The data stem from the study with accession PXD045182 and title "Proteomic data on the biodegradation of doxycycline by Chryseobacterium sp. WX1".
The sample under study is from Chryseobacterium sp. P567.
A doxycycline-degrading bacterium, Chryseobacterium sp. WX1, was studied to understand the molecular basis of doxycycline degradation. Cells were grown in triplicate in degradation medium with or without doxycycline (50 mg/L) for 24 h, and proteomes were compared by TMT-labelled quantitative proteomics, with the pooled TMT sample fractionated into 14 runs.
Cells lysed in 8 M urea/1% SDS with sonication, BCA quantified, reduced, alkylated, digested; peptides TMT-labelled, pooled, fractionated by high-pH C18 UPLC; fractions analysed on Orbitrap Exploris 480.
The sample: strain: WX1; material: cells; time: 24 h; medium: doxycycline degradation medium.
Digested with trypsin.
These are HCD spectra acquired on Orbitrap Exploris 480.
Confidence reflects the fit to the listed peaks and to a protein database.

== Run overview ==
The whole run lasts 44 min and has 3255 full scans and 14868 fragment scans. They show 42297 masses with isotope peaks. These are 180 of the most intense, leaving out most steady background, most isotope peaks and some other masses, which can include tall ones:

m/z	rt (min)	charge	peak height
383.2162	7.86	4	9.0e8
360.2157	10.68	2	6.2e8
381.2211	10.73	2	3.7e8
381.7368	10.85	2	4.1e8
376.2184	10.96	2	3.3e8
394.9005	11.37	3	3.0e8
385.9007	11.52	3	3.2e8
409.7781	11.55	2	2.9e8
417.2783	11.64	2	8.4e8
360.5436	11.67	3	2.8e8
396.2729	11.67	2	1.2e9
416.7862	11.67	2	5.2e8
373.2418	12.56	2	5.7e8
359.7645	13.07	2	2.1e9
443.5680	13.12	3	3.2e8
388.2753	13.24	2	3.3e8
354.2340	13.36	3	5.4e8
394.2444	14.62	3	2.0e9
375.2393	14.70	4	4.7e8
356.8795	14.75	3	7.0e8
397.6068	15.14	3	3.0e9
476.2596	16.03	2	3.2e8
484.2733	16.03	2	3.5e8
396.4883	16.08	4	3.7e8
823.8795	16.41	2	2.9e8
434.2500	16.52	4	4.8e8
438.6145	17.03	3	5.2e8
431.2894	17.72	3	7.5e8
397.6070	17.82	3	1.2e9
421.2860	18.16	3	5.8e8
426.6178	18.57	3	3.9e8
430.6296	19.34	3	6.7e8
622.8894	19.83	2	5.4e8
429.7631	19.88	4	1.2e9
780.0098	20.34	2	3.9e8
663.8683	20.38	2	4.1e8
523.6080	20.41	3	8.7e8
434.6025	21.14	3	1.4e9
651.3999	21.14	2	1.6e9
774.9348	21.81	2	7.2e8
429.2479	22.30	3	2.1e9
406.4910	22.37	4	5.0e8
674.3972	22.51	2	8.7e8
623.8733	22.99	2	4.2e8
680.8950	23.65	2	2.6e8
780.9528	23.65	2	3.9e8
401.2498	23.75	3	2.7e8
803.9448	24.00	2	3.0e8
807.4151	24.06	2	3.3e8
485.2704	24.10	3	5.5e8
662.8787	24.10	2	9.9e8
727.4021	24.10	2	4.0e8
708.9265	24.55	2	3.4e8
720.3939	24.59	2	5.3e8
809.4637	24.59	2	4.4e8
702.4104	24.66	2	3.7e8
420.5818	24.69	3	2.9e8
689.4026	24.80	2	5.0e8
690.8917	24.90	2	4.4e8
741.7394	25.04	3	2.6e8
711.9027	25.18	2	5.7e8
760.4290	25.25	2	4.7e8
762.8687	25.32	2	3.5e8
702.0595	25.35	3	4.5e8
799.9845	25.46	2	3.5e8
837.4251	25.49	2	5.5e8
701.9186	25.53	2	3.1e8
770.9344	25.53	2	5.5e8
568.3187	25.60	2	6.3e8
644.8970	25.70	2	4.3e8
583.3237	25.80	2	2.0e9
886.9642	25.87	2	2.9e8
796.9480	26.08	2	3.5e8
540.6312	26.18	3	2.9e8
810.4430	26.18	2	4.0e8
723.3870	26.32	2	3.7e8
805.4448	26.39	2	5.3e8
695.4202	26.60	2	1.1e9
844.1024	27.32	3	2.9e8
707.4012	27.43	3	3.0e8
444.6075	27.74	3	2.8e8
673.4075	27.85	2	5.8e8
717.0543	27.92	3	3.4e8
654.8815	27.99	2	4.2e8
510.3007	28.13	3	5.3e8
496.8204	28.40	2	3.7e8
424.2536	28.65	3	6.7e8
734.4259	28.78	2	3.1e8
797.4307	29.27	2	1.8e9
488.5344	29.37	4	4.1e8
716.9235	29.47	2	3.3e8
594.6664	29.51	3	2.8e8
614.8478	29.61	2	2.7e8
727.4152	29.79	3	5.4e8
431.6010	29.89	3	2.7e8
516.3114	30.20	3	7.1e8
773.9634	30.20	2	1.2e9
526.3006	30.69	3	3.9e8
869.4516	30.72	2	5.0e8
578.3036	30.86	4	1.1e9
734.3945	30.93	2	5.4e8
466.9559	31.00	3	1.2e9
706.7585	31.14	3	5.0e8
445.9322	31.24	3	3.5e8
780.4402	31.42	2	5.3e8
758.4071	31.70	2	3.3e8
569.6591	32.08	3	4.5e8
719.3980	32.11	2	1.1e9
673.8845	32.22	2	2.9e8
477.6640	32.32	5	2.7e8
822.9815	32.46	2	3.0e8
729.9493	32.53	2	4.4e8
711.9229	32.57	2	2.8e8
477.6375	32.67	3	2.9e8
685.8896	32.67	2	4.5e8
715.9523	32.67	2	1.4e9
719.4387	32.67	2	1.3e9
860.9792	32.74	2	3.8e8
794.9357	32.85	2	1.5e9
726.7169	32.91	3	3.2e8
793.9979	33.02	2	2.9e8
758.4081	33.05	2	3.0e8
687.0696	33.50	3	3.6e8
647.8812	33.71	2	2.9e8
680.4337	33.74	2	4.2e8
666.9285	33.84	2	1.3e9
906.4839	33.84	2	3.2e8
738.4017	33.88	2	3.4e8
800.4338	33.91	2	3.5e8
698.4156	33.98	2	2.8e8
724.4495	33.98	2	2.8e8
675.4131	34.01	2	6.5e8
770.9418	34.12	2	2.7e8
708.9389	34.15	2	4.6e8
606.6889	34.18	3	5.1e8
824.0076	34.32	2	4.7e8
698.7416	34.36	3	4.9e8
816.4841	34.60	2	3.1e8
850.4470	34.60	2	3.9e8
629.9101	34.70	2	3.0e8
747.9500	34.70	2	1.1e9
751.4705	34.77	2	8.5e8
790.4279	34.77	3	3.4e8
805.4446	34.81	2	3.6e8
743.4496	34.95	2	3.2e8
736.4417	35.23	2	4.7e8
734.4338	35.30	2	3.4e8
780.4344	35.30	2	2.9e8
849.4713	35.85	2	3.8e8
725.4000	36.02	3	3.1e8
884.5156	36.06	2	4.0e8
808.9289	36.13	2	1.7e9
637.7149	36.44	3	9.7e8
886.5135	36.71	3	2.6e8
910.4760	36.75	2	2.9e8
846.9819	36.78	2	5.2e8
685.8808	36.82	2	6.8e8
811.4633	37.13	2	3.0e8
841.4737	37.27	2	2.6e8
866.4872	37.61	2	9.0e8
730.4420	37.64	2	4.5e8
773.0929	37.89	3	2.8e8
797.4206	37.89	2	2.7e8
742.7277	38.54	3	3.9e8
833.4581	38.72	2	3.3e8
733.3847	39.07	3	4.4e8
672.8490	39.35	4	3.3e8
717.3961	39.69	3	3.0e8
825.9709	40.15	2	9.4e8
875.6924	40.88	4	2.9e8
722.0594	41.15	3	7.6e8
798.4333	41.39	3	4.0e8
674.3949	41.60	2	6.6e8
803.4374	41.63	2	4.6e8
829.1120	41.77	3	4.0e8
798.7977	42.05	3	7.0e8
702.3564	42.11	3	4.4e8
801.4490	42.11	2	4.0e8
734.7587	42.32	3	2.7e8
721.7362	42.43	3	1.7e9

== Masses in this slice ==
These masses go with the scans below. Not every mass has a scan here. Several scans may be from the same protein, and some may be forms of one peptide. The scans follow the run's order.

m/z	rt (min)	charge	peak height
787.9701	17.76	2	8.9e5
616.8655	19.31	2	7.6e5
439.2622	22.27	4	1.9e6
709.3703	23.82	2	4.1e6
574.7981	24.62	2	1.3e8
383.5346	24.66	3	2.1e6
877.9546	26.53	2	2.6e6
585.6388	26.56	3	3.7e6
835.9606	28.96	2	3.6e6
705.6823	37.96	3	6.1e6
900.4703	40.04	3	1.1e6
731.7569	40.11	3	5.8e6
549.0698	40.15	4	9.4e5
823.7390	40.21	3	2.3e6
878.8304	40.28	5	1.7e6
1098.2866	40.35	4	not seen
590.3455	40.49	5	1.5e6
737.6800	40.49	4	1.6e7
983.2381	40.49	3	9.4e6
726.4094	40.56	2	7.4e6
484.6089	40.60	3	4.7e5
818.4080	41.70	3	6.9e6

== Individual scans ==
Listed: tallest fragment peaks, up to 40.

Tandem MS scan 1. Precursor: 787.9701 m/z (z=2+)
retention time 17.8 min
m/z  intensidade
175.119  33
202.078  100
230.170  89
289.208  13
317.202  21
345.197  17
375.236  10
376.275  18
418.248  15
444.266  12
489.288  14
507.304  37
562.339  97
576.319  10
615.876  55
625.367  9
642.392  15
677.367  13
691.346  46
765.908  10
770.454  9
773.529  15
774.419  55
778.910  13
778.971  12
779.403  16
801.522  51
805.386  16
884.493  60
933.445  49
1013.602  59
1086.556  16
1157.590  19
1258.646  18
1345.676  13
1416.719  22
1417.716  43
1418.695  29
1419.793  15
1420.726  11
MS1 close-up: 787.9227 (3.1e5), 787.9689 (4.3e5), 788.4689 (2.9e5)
Peaks accounted for:
376.275  y1 +K(tmt)
562.339  y3 +GE
677.367  y4 +N(deam)
774.419  y5 +P
615.876  y7^2 +VK(tmt)
345.197  b1 +(tmt)-D
444.266  b2 +V
801.522  b3 +K(tmt)
1013.602  b5 +PN(deam)
507.304  b5^2
317.202  a1
773.529  a3
778.971  p-H2O^2
230.170  tag ion
Peptide: (tmt)-DVK(tmt)PN(deam)GEK(tmt) (prob. 99%)
From: Ferrous iron transport protein B (feoB, A0A411DSB6, Chryseobacterium indologenes)

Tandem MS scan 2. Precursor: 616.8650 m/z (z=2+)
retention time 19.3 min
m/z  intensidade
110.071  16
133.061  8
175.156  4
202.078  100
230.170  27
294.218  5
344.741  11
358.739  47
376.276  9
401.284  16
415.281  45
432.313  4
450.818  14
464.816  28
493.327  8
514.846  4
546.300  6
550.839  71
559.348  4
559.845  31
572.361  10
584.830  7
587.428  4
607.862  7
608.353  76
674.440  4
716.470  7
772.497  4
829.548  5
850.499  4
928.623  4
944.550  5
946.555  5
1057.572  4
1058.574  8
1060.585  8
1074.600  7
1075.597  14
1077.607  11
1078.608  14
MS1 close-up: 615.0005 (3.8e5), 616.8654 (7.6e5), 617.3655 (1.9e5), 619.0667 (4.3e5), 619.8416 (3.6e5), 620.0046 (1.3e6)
Peaks accounted for:
133.061  y1 +N
587.428  b1 +(tmt)-K(tmt)
716.470  b2 +E
829.548  b3 +I
928.623  b4 +V
464.816  b4^2
493.327  b5^2 +G
550.839  b6^2 +D
607.862  p-H2O^2
608.353  p-NH3^2
230.170  tag ion
Peptide: (tmt)-K(tmt)EIVGDN (prob. 99%)
From: Peptidase S8 (EU348_16830, A0A411DQV9, Chryseobacterium indologenes)

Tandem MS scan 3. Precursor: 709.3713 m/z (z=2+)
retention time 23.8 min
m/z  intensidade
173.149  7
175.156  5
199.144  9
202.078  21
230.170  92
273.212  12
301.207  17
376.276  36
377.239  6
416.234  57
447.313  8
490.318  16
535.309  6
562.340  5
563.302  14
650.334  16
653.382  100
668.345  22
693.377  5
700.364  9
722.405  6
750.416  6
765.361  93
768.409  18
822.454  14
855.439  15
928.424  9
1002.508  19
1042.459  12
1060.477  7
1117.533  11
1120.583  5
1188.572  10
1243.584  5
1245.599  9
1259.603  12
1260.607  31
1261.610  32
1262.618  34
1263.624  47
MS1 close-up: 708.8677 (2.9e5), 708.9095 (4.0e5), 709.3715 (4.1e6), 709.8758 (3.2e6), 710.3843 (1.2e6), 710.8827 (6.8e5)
Peaks accounted for:
376.276  y1 +K(tmt)
490.318  y2 +N
653.382  y3 +Y
768.409  y4 +N(deam)
855.439  y5 +S
1002.508  y6 +F
1117.533  y7 +D
301.207  b1 +(tmt)-A
416.234  b2 +D
563.302  b3 +F
650.334  b4 +S
765.361  b5 +N(deam)
928.424  b6 +Y
1042.459  b7 +N
273.212  a1
535.309  a3
700.364  p-H2O^2
230.170  tag ion
Peptide: (tmt)-ADFSN(deam)YNK(tmt) (prob. 99%)
From: Peptidase S8 (EU348_16830, A0A411DQV9, Chryseobacterium indologenes)

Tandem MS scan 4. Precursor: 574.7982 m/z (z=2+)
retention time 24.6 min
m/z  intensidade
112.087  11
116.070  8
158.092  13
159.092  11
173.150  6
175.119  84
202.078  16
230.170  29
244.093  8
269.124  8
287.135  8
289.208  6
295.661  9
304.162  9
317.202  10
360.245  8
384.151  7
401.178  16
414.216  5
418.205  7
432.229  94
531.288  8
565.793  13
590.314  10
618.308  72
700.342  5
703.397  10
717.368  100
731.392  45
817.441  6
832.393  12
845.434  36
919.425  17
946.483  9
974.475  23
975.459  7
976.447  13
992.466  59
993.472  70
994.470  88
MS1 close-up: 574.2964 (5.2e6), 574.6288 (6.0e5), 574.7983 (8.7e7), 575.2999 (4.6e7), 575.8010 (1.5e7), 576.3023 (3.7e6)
Peaks accounted for:
175.119  y1 +R
304.162  y2 +E
418.205  y3 +N
531.288  y4 +L
717.368  y5 +W
832.393  y6 +D
317.202  b1 +(tmt)-S
432.229  b2 +D
618.308  b3 +W
731.392  b4 +L
845.434  b5 +N
974.475  b6 +E
158.092  y1-NH3
287.135  y2-NH3
401.178  y3-NH3
700.342  y5-NH3
414.216  b2-H2O
289.208  a1
590.314  a3
703.397  a4
817.441  a5
946.483  a6
565.793  p-H2O^2
244.093  internal-NE
112.087  immonium R-NH3
159.092  immonium W
230.170  tag ion
Peptide: (tmt)-SDWLNER (prob. 99%)
From: TonB-dependent siderophore receptor (EU348_12360, A0A411DNI3, Chryseobacterium indologenes)

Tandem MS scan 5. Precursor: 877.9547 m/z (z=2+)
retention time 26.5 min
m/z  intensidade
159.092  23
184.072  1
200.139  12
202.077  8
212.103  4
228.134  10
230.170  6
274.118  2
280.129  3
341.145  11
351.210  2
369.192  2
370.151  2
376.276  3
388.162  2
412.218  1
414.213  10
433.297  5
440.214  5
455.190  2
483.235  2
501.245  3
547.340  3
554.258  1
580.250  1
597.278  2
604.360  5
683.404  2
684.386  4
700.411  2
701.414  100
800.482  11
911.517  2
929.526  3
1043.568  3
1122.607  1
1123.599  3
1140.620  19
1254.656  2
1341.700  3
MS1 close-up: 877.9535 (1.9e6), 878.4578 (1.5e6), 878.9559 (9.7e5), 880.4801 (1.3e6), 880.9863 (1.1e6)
Peaks accounted for:
376.276  y1 +K(tmt)
433.297  y2 +G
547.340  y3 +N
604.360  y4 +G
701.414  y5 +P
800.482  y6 +V
929.526  y7 +E
1043.568  y8 +N
1140.620  y9 +P
1254.656  y10 +N
1341.700  y11 +S
228.134  b2 +NL
414.213  b3 +W
501.245  b4 +S
684.386  y5-NH3
911.517  y7-H2O
1122.607  y9-H2O
1123.599  y9-NH3
483.235  b4-H2O
597.278  b5-H2O
200.139  a2
212.103  internal-NP
274.118  internal-WS
341.145  internal-PNE
370.151  internal-WSN-H2O
388.162  internal-WSN
440.214  internal-PNEV
455.190  internal-NPNE
159.092  immonium W
230.170  tag ion
Peptide: NLWSNPNEVPGNGK(tmt) (prob. 99%)
From: Peptidase S8 (EU348_16830, A0A411DQV9, Chryseobacterium indologenes)

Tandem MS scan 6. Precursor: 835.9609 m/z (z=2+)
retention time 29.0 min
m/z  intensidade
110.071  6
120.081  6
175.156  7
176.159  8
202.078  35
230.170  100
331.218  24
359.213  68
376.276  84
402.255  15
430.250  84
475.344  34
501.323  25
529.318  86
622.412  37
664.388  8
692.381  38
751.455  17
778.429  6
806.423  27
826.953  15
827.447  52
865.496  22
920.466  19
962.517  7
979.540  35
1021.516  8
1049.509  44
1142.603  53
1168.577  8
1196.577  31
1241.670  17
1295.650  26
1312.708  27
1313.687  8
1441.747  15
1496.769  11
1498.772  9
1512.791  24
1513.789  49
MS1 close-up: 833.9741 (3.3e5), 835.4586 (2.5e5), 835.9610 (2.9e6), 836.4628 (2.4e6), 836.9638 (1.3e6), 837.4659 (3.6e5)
Peaks accounted for:
376.276  y1 +K(tmt)
475.344  y2 +V
622.412  y3 +F
751.455  y4 +E
865.496  y5 +N
979.540  y6 +N
1142.603  y7 +Y
1241.670  y8 +V
1312.708  y9 +A
359.213  b1 +(tmt)-E
430.250  b2 +A
529.318  b3 +V
692.381  b4 +Y
806.423  b5 +N
920.466  b6 +N
1049.509  b7 +E
1196.577  b8 +F
1295.650  b9 +V
962.517  y6-NH3
331.218  a1
402.255  a2
501.323  a3
664.388  a4
778.429  a5
1021.516  a7
1168.577  a8
826.953  p-H2O^2
827.447  p-NH3^2
120.081  immonium F
230.170  tag ion
Peptide: (tmt)-EAVYNNEFVK(tmt) (prob. 99%)
From: Ferrous iron transport protein B (feoB, A0A411DSB6, Chryseobacterium indologenes)

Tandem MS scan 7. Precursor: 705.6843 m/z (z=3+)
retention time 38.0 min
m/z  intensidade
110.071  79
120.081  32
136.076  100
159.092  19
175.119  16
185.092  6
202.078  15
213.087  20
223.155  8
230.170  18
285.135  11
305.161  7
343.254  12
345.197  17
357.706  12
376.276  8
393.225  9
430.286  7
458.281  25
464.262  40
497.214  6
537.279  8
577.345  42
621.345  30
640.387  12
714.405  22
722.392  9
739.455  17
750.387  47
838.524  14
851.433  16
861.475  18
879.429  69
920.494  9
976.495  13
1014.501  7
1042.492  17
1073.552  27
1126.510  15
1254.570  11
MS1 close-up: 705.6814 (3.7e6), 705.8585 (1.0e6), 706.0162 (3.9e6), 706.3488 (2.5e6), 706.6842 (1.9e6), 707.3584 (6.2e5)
Peaks accounted for:
175.119  y1 +R
393.225  y3 +AF
464.262  y4 +A
577.345  y5 +I
714.405  y6 +H
357.706  y6^2
861.475  y7 +F
976.495  y8 +D
1073.552  y9 +P
537.279  y9^2
345.197  b1 +(tmt)-D
458.281  b2 +L
621.345  b3 +Y
750.387  b4 +E
879.429  b5 +E
1042.492  b6 +Y
1254.570  b8 +PD
305.161  y2-NH3
430.286  a2
722.392  a4
851.433  a5
1014.501  a6
185.092  internal-PD-CO
213.087  internal-PD
285.135  internal-FH
497.214  internal-PDFH
110.071  immonium H
120.081  immonium F
136.076  immonium Y
230.170  tag ion
Peptide: (tmt)-DLYEEYPDFHIAAFR (prob. 99%)
From: Flavodoxin family protein (EU348_13965, A0A411DPJ9, Chryseobacterium indologenes)

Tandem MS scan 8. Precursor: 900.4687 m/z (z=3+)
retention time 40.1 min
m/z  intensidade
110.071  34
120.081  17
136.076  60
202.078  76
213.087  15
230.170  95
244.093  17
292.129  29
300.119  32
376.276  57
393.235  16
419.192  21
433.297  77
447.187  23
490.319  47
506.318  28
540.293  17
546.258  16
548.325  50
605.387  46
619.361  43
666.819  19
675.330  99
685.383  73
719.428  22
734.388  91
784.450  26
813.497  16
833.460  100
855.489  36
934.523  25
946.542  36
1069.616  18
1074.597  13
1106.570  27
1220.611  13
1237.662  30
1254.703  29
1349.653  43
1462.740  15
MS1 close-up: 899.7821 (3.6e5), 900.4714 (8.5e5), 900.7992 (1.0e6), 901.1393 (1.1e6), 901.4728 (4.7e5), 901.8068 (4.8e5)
Peaks accounted for:
376.276  y1 +K(tmt)
490.319  y2 +N
619.361  y3 +E
734.388  y4 +D
946.542  y6 +LV
1074.597  y7 +Q
1237.662  y8 +Y
393.235  b1 +(tmt)-Y
506.318  b2 +L
605.387  b3 +V
719.428  b4 +N
934.523  b6 +NT
1106.570  b8 +GD
1220.611  b9 +N
1349.653  b10 +E
1462.740  b11 +I
244.093  internal-NE
292.129  internal-YQ
136.076  immonium Y
230.170  tag ion
Peptide: (tmt)-YLVNNTGDNEIYQLVDENK(tmt) (prob. 99%)
From: N-acetylmuramoyl-L-alanine amidase (AOB46_20050, A0A0N0ZW36, Chryseobacterium indologenes)

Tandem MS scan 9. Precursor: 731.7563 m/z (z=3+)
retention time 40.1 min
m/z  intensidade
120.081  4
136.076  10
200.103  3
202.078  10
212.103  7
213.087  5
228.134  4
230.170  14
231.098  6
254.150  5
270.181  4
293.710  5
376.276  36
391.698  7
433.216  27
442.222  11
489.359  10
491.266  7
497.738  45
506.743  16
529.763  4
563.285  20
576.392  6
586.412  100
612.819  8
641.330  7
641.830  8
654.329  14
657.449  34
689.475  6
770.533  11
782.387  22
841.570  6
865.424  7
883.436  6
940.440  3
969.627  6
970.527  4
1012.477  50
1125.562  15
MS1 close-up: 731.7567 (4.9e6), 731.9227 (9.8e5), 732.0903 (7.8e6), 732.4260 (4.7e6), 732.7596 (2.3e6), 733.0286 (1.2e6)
Peaks accounted for:
376.276  y1 +K(tmt)
489.359  y2 +L
586.412  y3 +P
293.710  y3^2
657.449  y4 +A
770.533  y5 +L
841.570  y6 +A
969.627  y8 +GA
491.266  b3 +(tmt)-SSS
654.329  b4 +Y
782.387  b5 +Q
883.436  b6 +T
1012.477  b7 +E
1125.562  b8 +I
865.424  b6-H2O
200.103  internal-GAA
213.087  internal-TE-H2O
228.134  internal-VGA
231.098  internal-TE
270.181  internal-IVG
136.076  immonium Y
230.170  tag ion
Peptide: (tmt)-SSSYQTEIVGAALAPLK(tmt) (prob. 99%)
From: TonB-dependent siderophore receptor (EU348_12360, A0A411DNI3, Chryseobacterium indologenes)

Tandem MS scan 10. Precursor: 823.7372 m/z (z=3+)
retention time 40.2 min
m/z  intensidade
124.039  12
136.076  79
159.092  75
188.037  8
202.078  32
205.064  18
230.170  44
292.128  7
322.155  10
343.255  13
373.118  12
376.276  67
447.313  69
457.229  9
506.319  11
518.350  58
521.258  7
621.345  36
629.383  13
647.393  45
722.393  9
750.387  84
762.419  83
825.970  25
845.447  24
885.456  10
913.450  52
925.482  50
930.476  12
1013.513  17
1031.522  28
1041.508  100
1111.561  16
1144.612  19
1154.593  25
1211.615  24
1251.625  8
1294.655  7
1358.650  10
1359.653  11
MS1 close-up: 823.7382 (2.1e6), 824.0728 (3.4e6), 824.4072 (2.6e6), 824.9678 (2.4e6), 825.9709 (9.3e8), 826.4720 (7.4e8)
Peaks accounted for:
376.276  y1 +K(tmt)
447.313  y2 +A
518.350  y3 +A
647.393  y4 +E
762.419  y5 +D
925.482  y6 +Y
1111.561  y7 +W
343.255  b1 +(tmt)-L
506.319  b2 +Y
621.345  b3 +D
750.387  b4 +E
913.450  b5 +Y
1041.508  b6 +Q
1154.593  b7 +I
1211.615  b8 +G
1358.650  b9 +M(ox)
629.383  y4-H2O
1251.625  y9-CH4SO
1294.655  b9-CH4SO
722.393  a4
885.456  a5
1013.513  a6
205.064  internal-GM(ox)
292.128  internal-YQ
136.076  immonium Y
159.092  immonium W
230.170  tag ion
1359.653  b9 iso1
Peptide: (tmt)-LYDEYQIGM(ox)WYDEAAK(tmt) (prob. 99%)
From: N-acetylmuramoyl-L-alanine amidase (AOB46_20050, A0A0N0ZW36, Chryseobacterium indologenes)

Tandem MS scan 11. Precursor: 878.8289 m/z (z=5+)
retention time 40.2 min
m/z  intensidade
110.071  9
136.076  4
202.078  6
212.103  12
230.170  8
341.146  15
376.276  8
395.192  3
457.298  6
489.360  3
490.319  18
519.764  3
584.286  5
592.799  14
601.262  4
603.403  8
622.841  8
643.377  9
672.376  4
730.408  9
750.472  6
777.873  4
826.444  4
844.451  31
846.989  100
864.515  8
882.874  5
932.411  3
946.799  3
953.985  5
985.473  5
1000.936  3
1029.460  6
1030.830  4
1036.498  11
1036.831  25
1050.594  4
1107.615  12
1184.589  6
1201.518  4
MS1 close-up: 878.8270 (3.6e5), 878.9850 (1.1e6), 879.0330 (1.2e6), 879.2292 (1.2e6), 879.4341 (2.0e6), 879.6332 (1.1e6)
Peaks accounted for:
376.276  y1 +K(tmt)
490.319  y3 +GG
603.403  y4 +I
750.472  y5 +F
864.515  y6 +N
1050.594  y7 +W
1107.615  y8 +G
622.841  y9^2 +H
672.376  y10^2 +V
953.985  y15^2
946.799  y22^3
1036.498  y25^3 +PGN(deam)
457.298  b2 +(tmt)-NL
643.377  b3 +W
730.408  b4 +S
844.451  b5 +N
1184.589  b8 +PNE
826.444  b5-H2O
212.103  internal-NP
341.146  internal-PNE
110.071  immonium H
136.076  immonium Y
230.170  tag ion
1036.831  y25^3 iso1
Peptide: (tmt)-NLWSNPNEVPGN(deam)GK(tmt)DDDGN(deam)GYIDDVHGWNFIGGK(tmt) (prob. 80%)
From: Peptidase S8 (EU348_16830, A0A411DQV9, Chryseobacterium indologenes), if the peptide is right

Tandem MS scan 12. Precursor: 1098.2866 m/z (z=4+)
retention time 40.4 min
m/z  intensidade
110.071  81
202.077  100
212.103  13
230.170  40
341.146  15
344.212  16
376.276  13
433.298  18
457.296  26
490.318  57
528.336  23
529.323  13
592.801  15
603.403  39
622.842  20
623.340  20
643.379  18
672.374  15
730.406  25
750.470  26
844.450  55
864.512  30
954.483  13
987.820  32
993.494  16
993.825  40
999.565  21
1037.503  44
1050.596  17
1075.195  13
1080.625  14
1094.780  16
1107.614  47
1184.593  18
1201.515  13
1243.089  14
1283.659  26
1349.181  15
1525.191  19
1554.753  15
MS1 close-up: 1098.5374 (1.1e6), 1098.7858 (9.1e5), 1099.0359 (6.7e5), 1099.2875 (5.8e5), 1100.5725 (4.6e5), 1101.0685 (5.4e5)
Peaks accounted for:
376.276  y1 +K(tmt)
433.298  y2 +G
490.318  y3 +G
603.403  y4 +I
750.470  y5 +F
864.512  y6 +N
1050.596  y7 +W
1107.614  y8 +G
622.842  y9^2 +H
672.374  y10^2 +V
344.212  b1 +(tmt)-N
457.296  b2 +L
643.379  b3 +W
730.406  b4 +S
844.450  b5 +N
1184.593  b8 +PNE
1283.659  b9 +V
212.103  internal-NP
341.146  internal-PNE
110.071  immonium H
230.170  tag ion
623.340  y9^2 iso1
Peptide: (tmt)-NLWSNPNEVPGN(deam)GK(tmt)DDDGN(deam)GYIDDVHGWNFIGGK(tmt) (prob. 65%)
From: Peptidase S8 (EU348_16830, A0A411DQV9, Chryseobacterium indologenes), if the peptide is right

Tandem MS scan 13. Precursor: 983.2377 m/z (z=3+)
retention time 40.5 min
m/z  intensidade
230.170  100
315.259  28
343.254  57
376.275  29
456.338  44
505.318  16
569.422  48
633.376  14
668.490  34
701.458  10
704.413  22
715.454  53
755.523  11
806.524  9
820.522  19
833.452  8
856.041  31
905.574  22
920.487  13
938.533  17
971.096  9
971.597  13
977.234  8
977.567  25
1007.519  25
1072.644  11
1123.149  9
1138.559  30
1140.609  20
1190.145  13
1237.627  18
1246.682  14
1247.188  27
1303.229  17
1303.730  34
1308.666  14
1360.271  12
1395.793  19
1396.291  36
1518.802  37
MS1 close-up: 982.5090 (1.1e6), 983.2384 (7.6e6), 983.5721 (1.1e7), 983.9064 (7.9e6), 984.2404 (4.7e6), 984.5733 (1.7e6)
Peaks accounted for:
376.275  y1 +K(tmt)
505.318  y2 +E
633.376  y3 +Q
704.413  y4 +A
833.452  y5 +E
920.487  y6 +S
1007.519  y7 +S
1138.559  y8 +M
1237.627  y9 +V
1308.666  y10 +A
1518.802  y12 +PL
938.533  y13^2 +K(tmt)
1140.609  y17^2
1190.145  y18^2 +V
1246.682  y19^2 +L
1303.229  y20^2 +I
343.254  b1 +(tmt)-I
456.338  b2 +I
569.422  b3 +L
668.490  b4 +V
755.523  b5 +S
1072.644  b8 +STE
715.454  b9^2 +K(tmt)
820.522  b11^2 +PL
856.041  b12^2 +A
905.574  b13^2 +V
971.096  b14^2 +M
315.259  a1
977.234  p-H2O^3
977.567  p-NH3^3
230.170  tag ion
971.597  b14^2 iso1
1247.188  y19^2 iso1
1303.730  y20^2 iso1
Peptide: (tmt)-IILVSSTEK(tmt)PLAVMSSEAQEK(tmt) (prob. 99%)
From: NADH:ubiquinone reductase (non-electrogenic) (EU348_06520, A0A411DKG1, Chryseobacterium indologenes)

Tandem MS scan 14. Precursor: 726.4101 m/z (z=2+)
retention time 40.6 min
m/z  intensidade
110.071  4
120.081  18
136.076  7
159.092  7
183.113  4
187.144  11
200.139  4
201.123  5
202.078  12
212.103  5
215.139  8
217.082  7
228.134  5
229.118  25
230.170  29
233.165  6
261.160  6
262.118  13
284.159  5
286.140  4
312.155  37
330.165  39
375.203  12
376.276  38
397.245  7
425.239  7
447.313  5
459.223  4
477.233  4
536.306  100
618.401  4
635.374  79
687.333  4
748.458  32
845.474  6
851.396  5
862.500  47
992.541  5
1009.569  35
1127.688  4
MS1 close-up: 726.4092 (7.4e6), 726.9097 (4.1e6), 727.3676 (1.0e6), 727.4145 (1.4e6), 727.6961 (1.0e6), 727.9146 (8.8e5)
Peaks accounted for:
376.276  y1 +K(tmt)
536.306  y2 +C(cam)
635.374  y3 +V
748.458  y4 +L
862.500  y5 +N
1009.569  y6 +F
229.118  b2 +LD
330.165  b3 +T
845.474  y5-NH3
992.541  y6-NH3
312.155  b3-H2O
425.239  b4-H2O
687.333  b6-NH3
201.123  a2
187.144  internal-TL-CO
200.139  internal-NL-CO
215.139  internal-TL
217.082  internal-DT
228.134  internal-NL
233.165  internal-LF-CO
261.160  internal-LF
262.118  internal-FN
375.203  internal-LFN
477.233  internal-DTLF
120.081  immonium F
230.170  tag ion
Peptide: LDTLFNLVC(cam)K(tmt) (prob. 99%)
From: DEAD/DEAH box helicase (EU348_08635, A0A411DLK8, Chryseobacterium indologenes)

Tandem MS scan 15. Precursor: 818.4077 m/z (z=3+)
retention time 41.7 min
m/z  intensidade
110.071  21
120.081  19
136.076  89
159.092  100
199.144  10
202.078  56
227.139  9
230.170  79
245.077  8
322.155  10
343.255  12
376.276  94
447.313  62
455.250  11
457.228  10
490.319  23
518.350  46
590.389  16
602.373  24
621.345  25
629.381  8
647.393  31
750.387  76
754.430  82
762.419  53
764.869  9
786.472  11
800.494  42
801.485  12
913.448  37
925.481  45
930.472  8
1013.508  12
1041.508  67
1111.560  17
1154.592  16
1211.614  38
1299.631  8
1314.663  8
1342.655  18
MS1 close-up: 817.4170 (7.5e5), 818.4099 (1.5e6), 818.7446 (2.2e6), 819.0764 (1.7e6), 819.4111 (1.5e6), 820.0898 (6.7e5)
Against scan 10, this peptide measures about 15.99 Da lighter. Shared peaks include that scan's b8, y1, y2, y3, y4, y5, y6 and y7. Shifted by that mass: scan 10's b9 to 1342.655.
Peaks accounted for:
376.276  y1 +K(tmt)
447.313  y2 +A
518.350  y3 +A
647.393  y4 +E
762.419  y5 +D
925.481  y6 +Y
1111.560  y7 +W
1299.631  y9 +GM
343.255  b1 +(tmt)-L
621.345  b3 +YD
750.387  b4 +E
913.448  b5 +Y
1041.508  b6 +Q
1154.592  b7 +I
1211.614  b8 +G
1342.655  b9 +M
629.381  y4-H2O
1013.508  a6
1314.663  a9
245.077  internal-DE
136.076  immonium Y
159.092  immonium W
230.170  tag ion
Peptide: (tmt)-LYDEYQIGMWYDEAAK(tmt) (prob. 99%)
From: N-acetylmuramoyl-L-alanine amidase (AOB46_20050, A0A0N0ZW36, Chryseobacterium indologenes)

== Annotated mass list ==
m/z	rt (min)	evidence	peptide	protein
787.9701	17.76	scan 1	(tmt)-DVK(tmt)PN(deam)GEK(tmt)	feoB
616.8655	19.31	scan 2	(tmt)-K(tmt)EIVGDN	Peptidase S8 (A0A411DQV9)
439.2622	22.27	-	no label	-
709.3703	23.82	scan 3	(tmt)-ADFSN(deam)YNK(tmt)	Peptidase S8 (A0A411DQV9)
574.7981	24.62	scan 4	(tmt)-SDWLNER	TonB-dependent siderophore receptor (A0A411DNI3)
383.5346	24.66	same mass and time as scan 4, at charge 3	(tmt)-SDWLNER	TonB-dependent siderophore receptor (A0A411DNI3)
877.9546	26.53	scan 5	NLWSNPNEVPGNGK(tmt)	Peptidase S8 (A0A411DQV9)
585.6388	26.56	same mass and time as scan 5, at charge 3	NLWSNPNEVPGNGK(tmt)	Peptidase S8 (A0A411DQV9)
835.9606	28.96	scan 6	(tmt)-EAVYNNEFVK(tmt)	feoB
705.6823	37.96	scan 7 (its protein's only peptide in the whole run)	(tmt)-DLYEEYPDFHIAAFR	Flavodoxin family protein (A0A411DPJ9) (rests on one peptide)
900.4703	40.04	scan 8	(tmt)-YLVNNTGDNEIYQLVDENK(tmt)	N-acetylmuramoyl-L-alanine amidase (A0A0N0ZW36)
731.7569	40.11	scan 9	(tmt)-SSSYQTEIVGAALAPLK(tmt)	TonB-dependent siderophore receptor (A0A411DNI3)
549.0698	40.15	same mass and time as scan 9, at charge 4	(tmt)-SSSYQTEIVGAALAPLK(tmt)	TonB-dependent siderophore receptor (A0A411DNI3)
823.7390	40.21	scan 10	(tmt)-LYDEYQIGM(ox)WYDEAAK(tmt)	N-acetylmuramoyl-L-alanine amidase (A0A0N0ZW36)
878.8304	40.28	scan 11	(tmt)-NLWSNPNEVPGN(deam)GK(tmt)DDDGN(deam)GYIDDVHGWNFIGGK(tmt) (uncertain)	Peptidase S8 (A0A411DQV9), if the peptide is right
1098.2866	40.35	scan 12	(tmt)-NLWSNPNEVPGN(deam)GK(tmt)DDDGN(deam)GYIDDVHGWNFIGGK(tmt) (uncertain)	Peptidase S8 (A0A411DQV9), if the peptide is right
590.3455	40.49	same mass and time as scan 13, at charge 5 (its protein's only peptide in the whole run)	(tmt)-IILVSSTEK(tmt)PLAVMSSEAQEK(tmt)	NADH:ubiquinone reductase (non-electrogenic) (A0A411DKG1) (rests on one peptide)
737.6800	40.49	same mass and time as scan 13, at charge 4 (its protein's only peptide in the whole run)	(tmt)-IILVSSTEK(tmt)PLAVMSSEAQEK(tmt)	NADH:ubiquinone reductase (non-electrogenic) (A0A411DKG1) (rests on one peptide)
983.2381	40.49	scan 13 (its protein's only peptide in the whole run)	(tmt)-IILVSSTEK(tmt)PLAVMSSEAQEK(tmt)	NADH:ubiquinone reductase (non-electrogenic) (A0A411DKG1) (rests on one peptide)
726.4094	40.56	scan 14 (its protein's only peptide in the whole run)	LDTLFNLVC(cam)K(tmt)	DEAD/DEAH box helicase (A0A411DLK8) (rests on one peptide)
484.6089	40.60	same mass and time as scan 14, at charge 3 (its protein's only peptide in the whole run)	LDTLFNLVC(cam)K(tmt)	DEAD/DEAH box helicase (A0A411DLK8) (rests on one peptide)
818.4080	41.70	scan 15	(tmt)-LYDEYQIGMWYDEAAK(tmt)	N-acetylmuramoyl-L-alanine amidase (A0A0N0ZW36)

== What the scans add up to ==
- Scans 1 and 6: 2 peptides of Ferrous iron transport protein B (feoB, A0A411DSB6, Chryseobacterium indologenes). These scans cover residues 162-171 and 610-617 of its 677 residues.
- Scans 2, 3 and 5: 3 peptides of Peptidase S8 (EU348_16830, A0A411DQV9, Chryseobacterium indologenes). These scans cover residues 89-102, 276-282 and 440-447 of its 560 residues. Scans 11 and 12 may belong here too.
- Scans 4 and 9: 2 peptides of TonB-dependent siderophore receptor (EU348_12360, A0A411DNI3, Chryseobacterium indologenes). These scans cover residues 315-331 and 517-523 of its 723 residues.
- Scans 8, 10 and 15: 2 peptides of N-acetylmuramoyl-L-alanine amidase (AOB46_20050, A0A0N0ZW36, Chryseobacterium indologenes). These scans cover residues 133-151 and 243-258 of its 341 residues.